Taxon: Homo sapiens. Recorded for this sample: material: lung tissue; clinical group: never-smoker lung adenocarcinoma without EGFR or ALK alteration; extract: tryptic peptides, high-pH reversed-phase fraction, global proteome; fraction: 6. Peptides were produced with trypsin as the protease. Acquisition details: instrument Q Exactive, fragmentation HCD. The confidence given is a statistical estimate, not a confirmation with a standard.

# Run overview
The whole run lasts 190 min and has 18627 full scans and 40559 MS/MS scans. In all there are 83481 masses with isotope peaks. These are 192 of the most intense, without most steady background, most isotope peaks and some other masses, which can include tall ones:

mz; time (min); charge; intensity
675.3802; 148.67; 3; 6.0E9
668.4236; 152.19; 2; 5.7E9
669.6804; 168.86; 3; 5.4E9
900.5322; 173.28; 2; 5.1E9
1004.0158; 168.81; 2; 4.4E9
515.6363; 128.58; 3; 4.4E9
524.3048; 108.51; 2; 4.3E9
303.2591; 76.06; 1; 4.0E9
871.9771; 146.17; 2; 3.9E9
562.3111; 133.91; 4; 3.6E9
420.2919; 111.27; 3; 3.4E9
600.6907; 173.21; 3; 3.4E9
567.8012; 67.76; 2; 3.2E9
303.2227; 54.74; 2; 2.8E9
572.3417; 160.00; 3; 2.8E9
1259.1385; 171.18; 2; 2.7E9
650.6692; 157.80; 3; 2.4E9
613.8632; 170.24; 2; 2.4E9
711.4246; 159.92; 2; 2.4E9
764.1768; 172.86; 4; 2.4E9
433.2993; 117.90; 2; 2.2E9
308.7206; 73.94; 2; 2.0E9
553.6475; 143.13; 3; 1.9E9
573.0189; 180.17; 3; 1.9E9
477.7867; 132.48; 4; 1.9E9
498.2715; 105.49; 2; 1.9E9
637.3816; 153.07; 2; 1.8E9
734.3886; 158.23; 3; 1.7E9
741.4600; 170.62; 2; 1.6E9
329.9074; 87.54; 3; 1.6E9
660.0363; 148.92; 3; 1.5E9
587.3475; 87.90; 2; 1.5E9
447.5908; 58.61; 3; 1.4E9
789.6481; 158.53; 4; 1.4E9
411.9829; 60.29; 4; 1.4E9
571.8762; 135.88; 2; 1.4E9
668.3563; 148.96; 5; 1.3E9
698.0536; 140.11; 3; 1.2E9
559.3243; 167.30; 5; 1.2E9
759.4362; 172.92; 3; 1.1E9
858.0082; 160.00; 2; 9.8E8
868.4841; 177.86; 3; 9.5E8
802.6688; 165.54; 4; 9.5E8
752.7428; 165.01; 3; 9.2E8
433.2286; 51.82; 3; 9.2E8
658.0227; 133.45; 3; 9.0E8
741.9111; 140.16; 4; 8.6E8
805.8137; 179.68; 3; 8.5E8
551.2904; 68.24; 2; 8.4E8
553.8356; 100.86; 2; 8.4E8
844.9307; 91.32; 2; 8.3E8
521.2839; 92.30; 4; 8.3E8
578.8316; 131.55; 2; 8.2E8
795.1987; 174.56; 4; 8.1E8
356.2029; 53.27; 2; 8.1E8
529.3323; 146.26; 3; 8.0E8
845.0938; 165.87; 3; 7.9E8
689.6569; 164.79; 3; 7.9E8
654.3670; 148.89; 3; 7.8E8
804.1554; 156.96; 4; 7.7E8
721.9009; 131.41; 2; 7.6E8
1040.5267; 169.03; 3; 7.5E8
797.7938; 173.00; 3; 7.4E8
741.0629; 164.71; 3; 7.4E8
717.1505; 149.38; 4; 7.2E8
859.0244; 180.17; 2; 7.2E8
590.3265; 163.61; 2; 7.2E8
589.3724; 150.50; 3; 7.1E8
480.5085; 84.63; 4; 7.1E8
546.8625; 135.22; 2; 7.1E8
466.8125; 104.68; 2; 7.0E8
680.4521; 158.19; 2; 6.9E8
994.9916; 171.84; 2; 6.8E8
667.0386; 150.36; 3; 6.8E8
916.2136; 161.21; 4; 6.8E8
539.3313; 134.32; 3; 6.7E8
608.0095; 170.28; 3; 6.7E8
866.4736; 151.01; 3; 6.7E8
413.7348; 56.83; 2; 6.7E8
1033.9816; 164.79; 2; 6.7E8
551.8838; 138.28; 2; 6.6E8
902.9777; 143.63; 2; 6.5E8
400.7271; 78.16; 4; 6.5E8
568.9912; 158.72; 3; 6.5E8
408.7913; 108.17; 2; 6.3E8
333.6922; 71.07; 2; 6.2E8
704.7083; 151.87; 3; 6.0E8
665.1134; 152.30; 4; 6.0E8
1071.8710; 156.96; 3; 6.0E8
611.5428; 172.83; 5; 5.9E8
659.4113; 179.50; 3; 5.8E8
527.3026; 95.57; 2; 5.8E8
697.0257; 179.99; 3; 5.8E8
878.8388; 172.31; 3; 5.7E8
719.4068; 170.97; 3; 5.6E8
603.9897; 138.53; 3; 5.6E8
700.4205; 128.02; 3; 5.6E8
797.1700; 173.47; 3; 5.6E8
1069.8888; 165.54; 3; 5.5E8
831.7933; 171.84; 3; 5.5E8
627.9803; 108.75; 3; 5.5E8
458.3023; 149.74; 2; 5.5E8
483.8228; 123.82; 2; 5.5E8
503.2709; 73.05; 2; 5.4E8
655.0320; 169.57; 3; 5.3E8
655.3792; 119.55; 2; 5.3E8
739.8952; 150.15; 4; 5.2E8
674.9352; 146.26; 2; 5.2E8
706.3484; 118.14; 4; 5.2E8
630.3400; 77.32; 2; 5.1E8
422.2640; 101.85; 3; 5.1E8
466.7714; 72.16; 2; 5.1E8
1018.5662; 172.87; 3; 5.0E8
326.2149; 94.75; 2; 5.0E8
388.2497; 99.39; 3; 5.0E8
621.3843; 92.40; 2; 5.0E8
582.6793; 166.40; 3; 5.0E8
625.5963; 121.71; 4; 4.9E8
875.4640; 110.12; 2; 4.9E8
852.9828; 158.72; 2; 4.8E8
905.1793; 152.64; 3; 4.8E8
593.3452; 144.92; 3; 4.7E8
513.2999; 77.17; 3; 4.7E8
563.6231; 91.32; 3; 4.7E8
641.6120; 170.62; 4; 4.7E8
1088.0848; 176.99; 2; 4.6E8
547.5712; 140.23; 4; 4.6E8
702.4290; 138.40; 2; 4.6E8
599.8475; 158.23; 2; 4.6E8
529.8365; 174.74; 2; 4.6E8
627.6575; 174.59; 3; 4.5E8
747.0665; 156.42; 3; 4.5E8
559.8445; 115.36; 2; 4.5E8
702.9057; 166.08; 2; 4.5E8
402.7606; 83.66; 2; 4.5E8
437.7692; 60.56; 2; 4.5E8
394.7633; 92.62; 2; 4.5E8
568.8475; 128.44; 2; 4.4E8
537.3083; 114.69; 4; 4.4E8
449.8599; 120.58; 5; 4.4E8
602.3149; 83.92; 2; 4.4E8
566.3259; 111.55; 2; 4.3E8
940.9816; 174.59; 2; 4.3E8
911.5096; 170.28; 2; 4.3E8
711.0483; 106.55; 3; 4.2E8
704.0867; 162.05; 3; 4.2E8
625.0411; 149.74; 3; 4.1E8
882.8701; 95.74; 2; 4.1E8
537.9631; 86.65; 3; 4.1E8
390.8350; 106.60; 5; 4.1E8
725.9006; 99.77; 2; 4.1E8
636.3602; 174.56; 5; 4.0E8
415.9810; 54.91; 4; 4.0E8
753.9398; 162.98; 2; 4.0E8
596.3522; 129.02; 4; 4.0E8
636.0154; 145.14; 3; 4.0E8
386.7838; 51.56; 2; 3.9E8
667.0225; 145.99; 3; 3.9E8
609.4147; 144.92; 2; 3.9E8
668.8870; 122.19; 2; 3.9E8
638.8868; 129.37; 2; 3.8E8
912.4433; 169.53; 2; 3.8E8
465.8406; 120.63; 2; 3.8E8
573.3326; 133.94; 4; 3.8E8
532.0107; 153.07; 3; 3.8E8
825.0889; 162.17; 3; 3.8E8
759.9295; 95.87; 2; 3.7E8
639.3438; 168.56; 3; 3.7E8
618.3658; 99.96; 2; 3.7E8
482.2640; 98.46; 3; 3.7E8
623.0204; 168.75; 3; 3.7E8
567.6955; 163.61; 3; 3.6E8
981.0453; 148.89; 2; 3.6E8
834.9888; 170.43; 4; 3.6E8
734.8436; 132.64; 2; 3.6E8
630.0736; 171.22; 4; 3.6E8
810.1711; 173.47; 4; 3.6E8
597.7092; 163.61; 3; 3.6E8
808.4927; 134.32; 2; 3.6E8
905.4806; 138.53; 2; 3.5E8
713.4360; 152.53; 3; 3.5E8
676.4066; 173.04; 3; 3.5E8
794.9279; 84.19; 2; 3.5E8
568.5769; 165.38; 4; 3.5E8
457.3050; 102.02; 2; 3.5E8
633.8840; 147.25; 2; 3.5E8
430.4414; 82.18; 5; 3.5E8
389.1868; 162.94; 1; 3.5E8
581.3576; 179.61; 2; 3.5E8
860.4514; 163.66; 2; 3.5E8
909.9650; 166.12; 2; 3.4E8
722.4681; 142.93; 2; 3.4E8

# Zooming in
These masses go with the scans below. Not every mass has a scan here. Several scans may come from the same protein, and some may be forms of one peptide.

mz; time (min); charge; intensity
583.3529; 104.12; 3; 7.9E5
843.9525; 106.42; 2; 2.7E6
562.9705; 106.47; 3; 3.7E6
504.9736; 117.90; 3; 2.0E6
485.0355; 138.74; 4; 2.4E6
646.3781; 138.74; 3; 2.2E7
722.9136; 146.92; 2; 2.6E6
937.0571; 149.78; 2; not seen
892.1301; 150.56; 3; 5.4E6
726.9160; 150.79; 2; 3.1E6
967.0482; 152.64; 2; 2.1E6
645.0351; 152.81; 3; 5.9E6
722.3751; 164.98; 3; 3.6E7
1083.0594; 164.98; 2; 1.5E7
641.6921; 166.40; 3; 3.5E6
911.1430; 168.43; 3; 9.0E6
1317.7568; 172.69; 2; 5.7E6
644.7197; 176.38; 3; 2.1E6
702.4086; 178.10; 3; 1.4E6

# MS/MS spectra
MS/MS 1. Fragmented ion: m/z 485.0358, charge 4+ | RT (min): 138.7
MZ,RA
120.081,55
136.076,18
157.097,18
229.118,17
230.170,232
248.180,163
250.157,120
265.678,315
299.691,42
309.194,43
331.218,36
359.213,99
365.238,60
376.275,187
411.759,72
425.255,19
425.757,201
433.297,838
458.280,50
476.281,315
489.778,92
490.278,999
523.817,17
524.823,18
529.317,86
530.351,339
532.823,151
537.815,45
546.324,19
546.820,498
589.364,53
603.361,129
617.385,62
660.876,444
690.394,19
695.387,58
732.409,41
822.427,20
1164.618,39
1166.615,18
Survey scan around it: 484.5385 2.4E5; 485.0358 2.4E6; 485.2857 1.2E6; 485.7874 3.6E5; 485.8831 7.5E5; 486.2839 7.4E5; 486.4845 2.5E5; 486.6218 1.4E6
Labelled peaks:
ion	m/z
y1	376.275
y2	433.297
y3	530.351
y3 2+	265.678
y4	617.385
y4 2+	309.194
y5	732.409
b6 2+	490.278
b7 2+	546.820
b8 2+	603.361
b9 2+	660.876
b7-H2O 2+	537.815
b10-H2O 2+	695.387
internal EV	229.118
imm Y	136.076
cleaved tag	230.170
Proposed peptide: TK[TMT6plex]EVYELLDSPGK[TMT6plex]
Conf.: highly likely
Other possibilities: none

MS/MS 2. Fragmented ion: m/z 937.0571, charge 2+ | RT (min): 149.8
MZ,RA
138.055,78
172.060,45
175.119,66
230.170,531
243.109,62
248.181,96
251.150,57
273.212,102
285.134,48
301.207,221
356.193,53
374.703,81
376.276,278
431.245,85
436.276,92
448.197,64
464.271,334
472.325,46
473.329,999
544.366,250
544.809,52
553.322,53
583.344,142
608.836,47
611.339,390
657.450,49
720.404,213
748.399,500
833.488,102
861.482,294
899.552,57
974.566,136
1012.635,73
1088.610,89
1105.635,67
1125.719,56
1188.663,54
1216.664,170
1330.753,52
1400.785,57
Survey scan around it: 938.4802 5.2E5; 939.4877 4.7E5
Labelled peaks:
ion	m/z
y1	376.276
y2	473.329
y3	544.366
y4	657.450
y6	899.552
y7	1012.635
y8	1125.719
b1	301.207
b2	464.271
b3	611.339
b4	748.399
b5	861.482
b6	974.566
b7	1088.610
b7 2+	544.809
b8	1216.664
b8 2+	608.836
b10	1400.785
a1	273.212
a2	436.276
a3	583.344
a4	720.404
a5	833.488
internal NQ	243.109
internal HL	251.150
internal FH	285.134
internal LNQ	356.193
internal YFH	448.197
cleaved tag	230.170
Proposed peptide: [TMT6plex]-AYFHLLNQIAPK[TMT6plex]
Conf.: almost certain
Other possibilities: none

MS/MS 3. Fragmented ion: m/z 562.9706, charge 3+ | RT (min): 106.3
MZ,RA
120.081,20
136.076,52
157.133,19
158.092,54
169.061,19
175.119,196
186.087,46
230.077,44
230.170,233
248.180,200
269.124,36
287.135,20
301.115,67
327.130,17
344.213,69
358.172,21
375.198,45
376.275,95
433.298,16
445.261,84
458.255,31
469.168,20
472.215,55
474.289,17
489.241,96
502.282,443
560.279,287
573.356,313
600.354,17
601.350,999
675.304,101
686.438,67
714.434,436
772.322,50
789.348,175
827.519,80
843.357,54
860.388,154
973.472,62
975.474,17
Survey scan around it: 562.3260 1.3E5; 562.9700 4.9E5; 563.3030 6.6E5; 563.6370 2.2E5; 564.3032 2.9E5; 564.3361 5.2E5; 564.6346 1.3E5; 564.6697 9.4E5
Labelled peaks:
ion	m/z
y1	175.119
y3	375.198
y4	489.241
y5	560.279
y6	675.304
y7	789.348
y8	860.388
y9	973.472
b1	344.213
b2	445.261
b3	502.282
b4	601.350
b5	714.434
b6	827.519
y1-NH3	158.092
y2-NH3	287.135
y3-NH3	358.172
y4-NH3	472.215
y7-NH3	772.322
y8-NH3	843.357
a3	474.289
a4	573.356
a5	686.438
internal AN	186.087
internal ND	230.077
internal AND	301.115
cleaved tag	230.170
Proposed peptide: [TMT6plex]-NTGVILANDANAER
Conf.: almost certain
Other possibilities: none

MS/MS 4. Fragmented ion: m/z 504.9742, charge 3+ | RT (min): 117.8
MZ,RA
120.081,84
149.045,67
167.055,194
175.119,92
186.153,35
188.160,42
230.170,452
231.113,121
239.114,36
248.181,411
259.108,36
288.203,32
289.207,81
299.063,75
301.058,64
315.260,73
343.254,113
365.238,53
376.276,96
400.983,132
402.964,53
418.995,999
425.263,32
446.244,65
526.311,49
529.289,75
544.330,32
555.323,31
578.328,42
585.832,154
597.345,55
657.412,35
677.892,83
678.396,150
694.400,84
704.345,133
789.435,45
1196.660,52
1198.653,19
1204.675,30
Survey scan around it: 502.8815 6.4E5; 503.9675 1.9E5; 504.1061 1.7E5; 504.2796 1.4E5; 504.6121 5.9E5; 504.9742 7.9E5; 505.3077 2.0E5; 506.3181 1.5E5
Labelled peaks: no ion series assigned
Proposed peptide: unknown

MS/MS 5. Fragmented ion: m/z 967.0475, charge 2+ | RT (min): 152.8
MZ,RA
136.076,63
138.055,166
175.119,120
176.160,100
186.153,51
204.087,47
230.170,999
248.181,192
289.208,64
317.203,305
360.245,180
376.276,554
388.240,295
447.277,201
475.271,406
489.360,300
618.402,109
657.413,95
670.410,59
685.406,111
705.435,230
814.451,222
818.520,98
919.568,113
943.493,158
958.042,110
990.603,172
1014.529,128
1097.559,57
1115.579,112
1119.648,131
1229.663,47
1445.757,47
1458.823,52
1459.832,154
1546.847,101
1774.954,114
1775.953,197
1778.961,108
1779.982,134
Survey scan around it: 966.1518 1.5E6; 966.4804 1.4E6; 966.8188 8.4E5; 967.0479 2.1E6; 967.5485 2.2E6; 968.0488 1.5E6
Labelled peaks:
ion	m/z
y1	376.276
y2	489.360
y3	618.402
y4	705.435
y5	818.520
y6	919.568
y7	990.603
y8	1119.648
y11	1458.823
b1	317.203
b2	388.240
b3	475.271
b5	685.406
b6	814.451
b7	943.493
b8	1014.529
b9	1115.579
b9-H2O	1097.559
a1	289.208
a2	360.245
a3	447.277
a5	657.413
p-H2O 2+	958.042
cleaved tag	230.170
Proposed peptide: [TMT6plex]-SASPLEEATLSELK[TMT6plex]
Conf.: almost certain
Other possibilities: none

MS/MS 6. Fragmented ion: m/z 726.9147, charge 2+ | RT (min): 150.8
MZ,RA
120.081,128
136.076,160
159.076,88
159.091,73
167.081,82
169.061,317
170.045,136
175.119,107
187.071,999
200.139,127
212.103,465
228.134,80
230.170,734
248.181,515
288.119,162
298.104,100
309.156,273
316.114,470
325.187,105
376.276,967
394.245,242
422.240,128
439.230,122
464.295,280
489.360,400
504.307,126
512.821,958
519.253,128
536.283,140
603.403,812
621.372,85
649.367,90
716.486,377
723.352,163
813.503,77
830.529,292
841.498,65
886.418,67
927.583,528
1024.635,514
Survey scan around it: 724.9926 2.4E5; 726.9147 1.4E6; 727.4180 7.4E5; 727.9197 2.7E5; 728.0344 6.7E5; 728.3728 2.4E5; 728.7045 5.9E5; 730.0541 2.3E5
Labelled peaks:
ion	m/z
y1	376.276
y2	489.360
y3	603.403
y4	716.486
y5	830.529
y6	927.583
y6 2+	464.295
y7	1024.635
y7 2+	512.821
b2	187.071
b3	316.114
y5-NH3	813.503
y7-NH3 2+	504.307
b2-H2O	169.061
b3-H2O	298.104
a2	159.076
a3	288.119
internal NI-CO	200.139
internal PN	212.103
internal NI	228.134
internal PPN	309.156
internal PNI	325.187
internal LPPN	422.240
internal PNIN	439.230
internal PPNIN	536.283
internal PPNINI	649.367
cleaved tag	230.170
Proposed peptide: [Acetyl]-SGELPPNINIK[TMT6plex]
Conf.: almost certain
Other possibilities: none

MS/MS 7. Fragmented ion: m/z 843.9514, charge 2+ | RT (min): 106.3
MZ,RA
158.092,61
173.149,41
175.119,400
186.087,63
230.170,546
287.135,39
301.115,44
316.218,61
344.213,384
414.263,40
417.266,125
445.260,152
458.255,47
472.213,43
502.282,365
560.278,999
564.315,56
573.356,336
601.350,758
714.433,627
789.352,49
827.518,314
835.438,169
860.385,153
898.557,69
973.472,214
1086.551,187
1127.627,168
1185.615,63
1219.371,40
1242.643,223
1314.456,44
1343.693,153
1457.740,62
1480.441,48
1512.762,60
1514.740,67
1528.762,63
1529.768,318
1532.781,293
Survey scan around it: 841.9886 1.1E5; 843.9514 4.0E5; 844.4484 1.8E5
The same neutral mass as scan 3, at another charge and at about the same time. Shared peaks include scan 3's b4, b5, b6, y1, y5, y7, y8 and y9.
Labelled peaks:
ion	m/z
y1	175.119
y5	560.278
y7	789.352
y8	860.385
y9	973.472
y10	1086.551
y11	1185.615
y12	1242.643
y13	1343.693
b1	344.213
b2	445.260
b3	502.282
b4	601.350
b5	714.433
b6	827.518
b7	898.557
b9	1127.627
y1-NH3	158.092
y2-NH3	287.135
y4-NH3	472.213
a1	316.218
a2	417.266
a4	573.356
p-NH3 2+	835.438
internal AN	186.087
internal AND	301.115
cleaved tag	230.170
Proposed peptide: [TMT6plex]-NTGVILANDANAER
Conf.: almost certain
Other possibilities: none

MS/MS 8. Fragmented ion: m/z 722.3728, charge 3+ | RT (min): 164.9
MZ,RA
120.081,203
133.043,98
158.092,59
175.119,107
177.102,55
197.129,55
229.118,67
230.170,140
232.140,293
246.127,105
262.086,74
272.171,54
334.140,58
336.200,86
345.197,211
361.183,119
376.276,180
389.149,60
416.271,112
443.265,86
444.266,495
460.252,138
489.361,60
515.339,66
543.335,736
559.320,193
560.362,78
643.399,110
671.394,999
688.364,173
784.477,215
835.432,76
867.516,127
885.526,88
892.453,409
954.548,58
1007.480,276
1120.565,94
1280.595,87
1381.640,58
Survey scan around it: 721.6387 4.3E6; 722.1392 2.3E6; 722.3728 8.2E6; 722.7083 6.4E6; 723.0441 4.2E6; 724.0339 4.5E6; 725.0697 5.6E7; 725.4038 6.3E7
Labelled peaks:
ion	m/z
y1	175.119
y2	232.140
y3	361.183
y4	460.252
y5	559.320
y6	688.364
y7	835.432
y8	892.453
y9	1007.480
y10	1120.565
y11	1280.595
y12	1381.640
b1	345.197
b2	444.266
b3	543.335
b4	671.394
b5	784.477
b6	885.526
y1-NH3	158.092
b6-H2O	867.516
a2	416.271
a3	515.339
a4	643.399
internal LD	229.118
internal TC[Carbamidomethyl]	262.086
internal GFE	334.140
internal C[Carbamidomethyl]LD	389.149
imm F	120.081
imm C(cam)	133.043
cleaved tag	230.170
Proposed peptide: [TMT6plex]-DVVQITC[Carbamidomethyl]LDGFEVVEGR
Conf.: almost certain
Other possibilities: none

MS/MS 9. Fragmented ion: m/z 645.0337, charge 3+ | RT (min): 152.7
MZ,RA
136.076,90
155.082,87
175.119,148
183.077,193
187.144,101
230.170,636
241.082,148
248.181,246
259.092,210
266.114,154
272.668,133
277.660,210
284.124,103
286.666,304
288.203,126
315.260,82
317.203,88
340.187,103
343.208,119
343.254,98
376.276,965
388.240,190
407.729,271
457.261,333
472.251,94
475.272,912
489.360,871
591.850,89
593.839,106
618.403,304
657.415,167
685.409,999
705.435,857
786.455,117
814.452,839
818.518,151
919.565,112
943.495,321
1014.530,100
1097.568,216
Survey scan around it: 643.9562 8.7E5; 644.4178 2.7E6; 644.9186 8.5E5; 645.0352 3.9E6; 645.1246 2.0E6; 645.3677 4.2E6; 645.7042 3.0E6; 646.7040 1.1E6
Same neutral mass as scan 5, at another charge and at about the same time. Shared peaks include that scan's b7, b8, y1, y2, y3, y4, y5 and y6.
Labelled peaks:
ion	m/z
y1	376.276
y2	489.360
y3	618.403
y4	705.435
y5	818.518
y6	919.565
b1	317.203
b2	388.240
b3	475.272
b5	685.409
b6	814.452
b7	943.495
b8	1014.530
b3-H2O	457.261
b9-H2O	1097.568
a5	657.415
a6	786.455
internal EE-H2O	241.082
internal EE	259.092
internal PLE	340.187
cleaved tag	230.170
Proposed peptide: [TMT6plex]-SASPLEEATLSELK[TMT6plex]
Conf.: almost certain
Other possibilities: none

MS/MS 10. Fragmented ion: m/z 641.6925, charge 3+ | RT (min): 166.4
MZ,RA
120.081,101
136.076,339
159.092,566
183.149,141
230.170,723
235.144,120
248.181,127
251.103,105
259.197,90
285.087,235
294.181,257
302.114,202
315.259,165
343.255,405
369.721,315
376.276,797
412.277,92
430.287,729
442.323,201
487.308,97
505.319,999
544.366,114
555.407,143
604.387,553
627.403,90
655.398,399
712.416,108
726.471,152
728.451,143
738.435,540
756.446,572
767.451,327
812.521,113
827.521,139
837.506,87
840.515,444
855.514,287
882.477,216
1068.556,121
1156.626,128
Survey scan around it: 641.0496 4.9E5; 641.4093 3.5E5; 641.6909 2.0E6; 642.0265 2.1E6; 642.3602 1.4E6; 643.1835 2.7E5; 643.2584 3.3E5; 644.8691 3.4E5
Labelled peaks:
ion	m/z
y1	376.276
y2	505.319
y3	604.387
y4	767.451
y5	882.477
y6	1068.556
b1	343.255
b2	430.287
b4	655.398
b5	756.446
b6	855.514
b8	1156.626
y2-H2O	487.308
y3-NH3 2+	294.181
b2-H2O	412.277
b5-H2O	738.435
b6-H2O	837.506
a1	315.259
a4	627.403
a5	728.451
a6	827.521
internal WD	302.114
imm Y	136.076
imm W	159.092
cleaved tag	230.170
Proposed peptide: [TMT6plex]-ISPQTVWDYVEK[TMT6plex]
Conf.: almost certain
Other possibilities: none

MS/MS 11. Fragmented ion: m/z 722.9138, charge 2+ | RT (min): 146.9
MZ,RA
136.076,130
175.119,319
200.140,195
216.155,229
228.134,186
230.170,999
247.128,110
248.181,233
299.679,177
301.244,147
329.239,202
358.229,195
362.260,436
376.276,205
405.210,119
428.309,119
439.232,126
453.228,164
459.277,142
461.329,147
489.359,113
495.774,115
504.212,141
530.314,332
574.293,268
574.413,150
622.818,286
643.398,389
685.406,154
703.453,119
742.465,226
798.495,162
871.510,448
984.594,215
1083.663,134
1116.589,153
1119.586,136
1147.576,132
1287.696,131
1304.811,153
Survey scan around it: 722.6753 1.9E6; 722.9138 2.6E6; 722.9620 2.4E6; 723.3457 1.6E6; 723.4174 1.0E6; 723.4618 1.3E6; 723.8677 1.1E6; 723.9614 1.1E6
Labelled peaks:
ion	m/z
y1	175.119
y3	405.210
y9	1116.589
b1	329.239
b2	428.309
b4	685.406
b5	798.495
a1	301.244
cleaved tag	230.170
Proposed peptide: [TMT6plex]-VVQEILETER
Conf.: almost certain
Other possibilities: none

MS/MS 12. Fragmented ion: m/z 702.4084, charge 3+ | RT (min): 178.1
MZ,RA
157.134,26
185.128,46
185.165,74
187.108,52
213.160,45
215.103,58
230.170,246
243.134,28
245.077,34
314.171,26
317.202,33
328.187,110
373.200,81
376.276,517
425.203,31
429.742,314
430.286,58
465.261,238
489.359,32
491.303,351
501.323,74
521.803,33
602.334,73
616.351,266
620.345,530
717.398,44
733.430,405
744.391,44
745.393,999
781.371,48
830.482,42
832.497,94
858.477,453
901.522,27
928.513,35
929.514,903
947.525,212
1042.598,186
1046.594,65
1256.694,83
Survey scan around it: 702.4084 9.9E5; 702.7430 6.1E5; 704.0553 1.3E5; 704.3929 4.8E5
Labelled peaks:
ion	m/z
y1	376.276
b1	317.202
b2	430.286
b5	745.393
b6	858.477
b7	929.514
a5	717.398
a6	830.482
a7	901.522
internal AL-CO	157.134
internal AL	185.128
internal LE	243.134
internal ED	245.077
internal LAE	314.171
cleaved tag	230.170
Proposed peptide: [TMT6plex]-SLEDALAEAQRVNTK[TMT6plex] selected as M+2
Conf.: about even
Other possibilities: none

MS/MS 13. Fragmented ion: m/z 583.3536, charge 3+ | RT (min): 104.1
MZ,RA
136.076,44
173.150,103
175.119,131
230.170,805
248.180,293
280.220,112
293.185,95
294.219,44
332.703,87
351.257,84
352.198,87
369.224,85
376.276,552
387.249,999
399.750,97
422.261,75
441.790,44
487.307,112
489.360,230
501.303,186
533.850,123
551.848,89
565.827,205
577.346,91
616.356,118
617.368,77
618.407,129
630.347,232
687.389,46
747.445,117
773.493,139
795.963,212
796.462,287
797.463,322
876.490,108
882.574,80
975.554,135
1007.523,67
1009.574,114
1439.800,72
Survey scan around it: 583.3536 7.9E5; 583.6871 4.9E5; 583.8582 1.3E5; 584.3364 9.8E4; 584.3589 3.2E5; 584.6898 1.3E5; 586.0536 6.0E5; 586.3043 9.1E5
Labelled peaks:
ion	m/z
y1	376.276
y2	489.360
y3	618.407
y4	747.445
y5	876.490
y6	975.554
b1 2+	294.219
b3	773.493
b3 2+	387.249
b5 2+	501.303
b6 2+	565.827
b7 2+	630.347
p-H2O 3+	577.346
cleaved tag	230.170
Proposed peptide: [TMT6plex]-K[TMT6plex]ADVEEEIK[TMT6plex]
Conf.: almost certain
Other possibilities: none

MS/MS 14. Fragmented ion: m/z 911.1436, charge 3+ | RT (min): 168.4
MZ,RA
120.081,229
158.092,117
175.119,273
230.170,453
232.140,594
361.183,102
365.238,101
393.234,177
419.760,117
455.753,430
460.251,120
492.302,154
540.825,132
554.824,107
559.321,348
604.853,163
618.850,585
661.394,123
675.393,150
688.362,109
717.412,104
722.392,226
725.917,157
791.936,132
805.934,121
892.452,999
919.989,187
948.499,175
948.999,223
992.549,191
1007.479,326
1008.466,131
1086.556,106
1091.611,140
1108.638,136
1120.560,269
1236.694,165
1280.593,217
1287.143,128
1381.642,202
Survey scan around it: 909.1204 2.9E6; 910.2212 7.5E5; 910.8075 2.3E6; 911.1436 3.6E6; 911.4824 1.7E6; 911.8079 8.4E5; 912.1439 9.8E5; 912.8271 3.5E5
Labelled peaks:
ion	m/z
y1	175.119
y2	232.140
y3	361.183
y4	460.251
y5	559.321
y6	688.362
y8	892.452
y9	1007.479
y10	1120.560
y11	1280.593
y12	1381.642
b1	393.234
b2	492.302
b5 2+	455.753
b7	1108.638
b7 2+	554.824
b8	1236.694
b8 2+	618.850
b9 2+	675.393
b10 2+	725.917
b11 2+	805.934
b13 2+	919.989
b14 2+	948.499
b16 2+	1086.556
y1-NH3	158.092
b6-NH3	992.549
b7-NH3	1091.611
a1	365.238
imm F	120.081
cleaved tag	230.170
b14 2+ isotope	948.999
Proposed peptide: [TMT6plex]-YVFRDVVQITC[Carbamidomethyl]LDGFEVVEGR selected as M+1
Conf.: almost certain
Other possibilities: none

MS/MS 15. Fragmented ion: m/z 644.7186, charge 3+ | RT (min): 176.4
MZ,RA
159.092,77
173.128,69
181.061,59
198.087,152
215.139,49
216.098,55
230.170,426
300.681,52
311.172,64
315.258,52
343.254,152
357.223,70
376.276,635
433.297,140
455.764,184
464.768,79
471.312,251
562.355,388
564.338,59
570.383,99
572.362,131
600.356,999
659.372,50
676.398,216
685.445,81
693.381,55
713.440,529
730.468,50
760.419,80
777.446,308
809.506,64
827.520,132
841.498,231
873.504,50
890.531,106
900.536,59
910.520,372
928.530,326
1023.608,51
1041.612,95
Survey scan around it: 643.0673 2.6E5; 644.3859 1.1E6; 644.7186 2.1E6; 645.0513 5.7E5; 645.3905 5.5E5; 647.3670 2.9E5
Labelled peaks:
ion	m/z
y1	376.276
y2	562.355
y3	676.398
y4	777.446
y5	890.531
b1	343.254
b2	471.312
b3	600.356
b4	713.440
b5	841.498
b6	928.530
b7	1041.612
y3-NH3	659.372
y4-NH3	760.419
y5-NH3	873.504
b6-H2O	910.520
b7-H2O	1023.608
a1	315.258
a3	572.362
a4	685.445
a6	900.536
internal QS-H2O	198.087
internal LT	215.139
internal QS	216.098
imm W	159.092
cleaved tag	230.170
Proposed peptide: [TMT6plex]-LQEIQSLLTNWK[TMT6plex] selected as M+1
Conf.: almost certain
Other possibilities: none

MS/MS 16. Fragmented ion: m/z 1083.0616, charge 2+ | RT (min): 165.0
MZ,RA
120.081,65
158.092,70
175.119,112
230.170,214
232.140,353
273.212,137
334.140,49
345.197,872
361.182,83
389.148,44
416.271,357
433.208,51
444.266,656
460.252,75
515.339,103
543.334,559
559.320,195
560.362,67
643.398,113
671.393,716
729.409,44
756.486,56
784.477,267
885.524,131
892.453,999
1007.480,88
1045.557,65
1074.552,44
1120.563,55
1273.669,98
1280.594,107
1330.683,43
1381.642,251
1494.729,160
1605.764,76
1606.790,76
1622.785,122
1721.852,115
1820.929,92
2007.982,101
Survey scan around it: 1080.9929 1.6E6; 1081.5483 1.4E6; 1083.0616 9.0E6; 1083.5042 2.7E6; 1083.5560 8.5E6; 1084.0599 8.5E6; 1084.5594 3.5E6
The same neutral mass as scan 8, in a different charge state and at about the same time. Shared peaks include scan 8's y3, y4, y5, y8, y9, y10, y11 and y12.
Labelled peaks:
ion	m/z
y1	175.119
y2	232.140
y3	361.182
y4	460.252
y5	559.320
y8	892.453
y9	1007.480
y10	1120.563
y11	1280.594
y12	1381.642
y13	1494.729
y14	1622.785
y15	1721.852
y16	1820.929
b1	345.197
b2	444.266
b3	543.334
b4	671.393
b5	784.477
b6	885.524
b7	1045.557
b9	1273.669
b10	1330.683
b12	1606.790
y1-NH3	158.092
y14-NH3	1605.764
a2	416.271
a3	515.339
a4	643.398
a5	756.486
p-NH3 2+	1074.552
internal GFE	334.140
internal C[Carbamidomethyl]LD	389.148
internal LDGF	433.208
imm F	120.081
cleaved tag	230.170
Proposed peptide: [TMT6plex]-DVVQITC[Carbamidomethyl]LDGFEVVEGR
Conf.: almost certain
Other possibilities: none

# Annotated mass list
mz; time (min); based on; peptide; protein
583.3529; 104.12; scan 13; [TMT6plex]-K[TMT6plex]ADVEEEIK[TMT6plex]; RABEP1
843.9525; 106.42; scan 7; [TMT6plex]-NTGVILANDANAER; NOP2
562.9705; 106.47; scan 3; [TMT6plex]-NTGVILANDANAER; NOP2
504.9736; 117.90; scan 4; not assigned; -
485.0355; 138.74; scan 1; TK[TMT6plex]EVYELLDSPGK[TMT6plex]; PAICS
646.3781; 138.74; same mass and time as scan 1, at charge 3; TK[TMT6plex]EVYELLDSPGK[TMT6plex]; PAICS
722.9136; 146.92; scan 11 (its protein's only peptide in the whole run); [TMT6plex]-VVQEILETER; PLEKHG1 (rests on one peptide)
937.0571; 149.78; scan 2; [TMT6plex]-AYFHLLNQIAPK[TMT6plex]; PLS3 (or a close relative)
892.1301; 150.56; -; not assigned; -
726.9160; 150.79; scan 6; [Acetyl]-SGELPPNINIK[TMT6plex]; SFXN1
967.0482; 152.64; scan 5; [TMT6plex]-SASPLEEATLSELK[TMT6plex]; ATP5PO
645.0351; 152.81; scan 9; [TMT6plex]-SASPLEEATLSELK[TMT6plex]; ATP5PO
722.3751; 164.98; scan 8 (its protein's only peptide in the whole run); [TMT6plex]-DVVQITC[Carbamidomethyl]LDGFEVVEGR; C1S (rests on one peptide)
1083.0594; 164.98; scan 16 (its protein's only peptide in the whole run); [TMT6plex]-DVVQITC[Carbamidomethyl]LDGFEVVEGR; C1S (rests on one peptide)
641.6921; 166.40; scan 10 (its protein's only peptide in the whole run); [TMT6plex]-ISPQTVWDYVEK[TMT6plex]; PHF3 (rests on one peptide)
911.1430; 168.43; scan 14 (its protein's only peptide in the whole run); [TMT6plex]-YVFRDVVQITC[Carbamidomethyl]LDGFEVVEGR selected as M+1; C1S (rests on one peptide)
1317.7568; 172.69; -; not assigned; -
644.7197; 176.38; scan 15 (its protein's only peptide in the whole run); [TMT6plex]-LQEIQSLLTNWK[TMT6plex] selected as M+1; PLEKHG1 (rests on one peptide)
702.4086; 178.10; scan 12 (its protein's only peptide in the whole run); [TMT6plex]-SLEDALAEAQRVNTK[TMT6plex] selected as M+2 (uncertain); SMC2, if the peptide is right (rests on one peptide)

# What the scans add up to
- Scans 8, 14 and 16: 2 peptides of Complement C1s subcomponent (C1S, P09871). These scans cover residues 311-331 of its 688 residues.
- Scans 11 and 15: 2 peptides of Pleckstrin homology domain-containing family G member 1 (PLEKHG1, Q9ULL1). These scans cover residues 117-126 and 303-314 of its 1385 residues.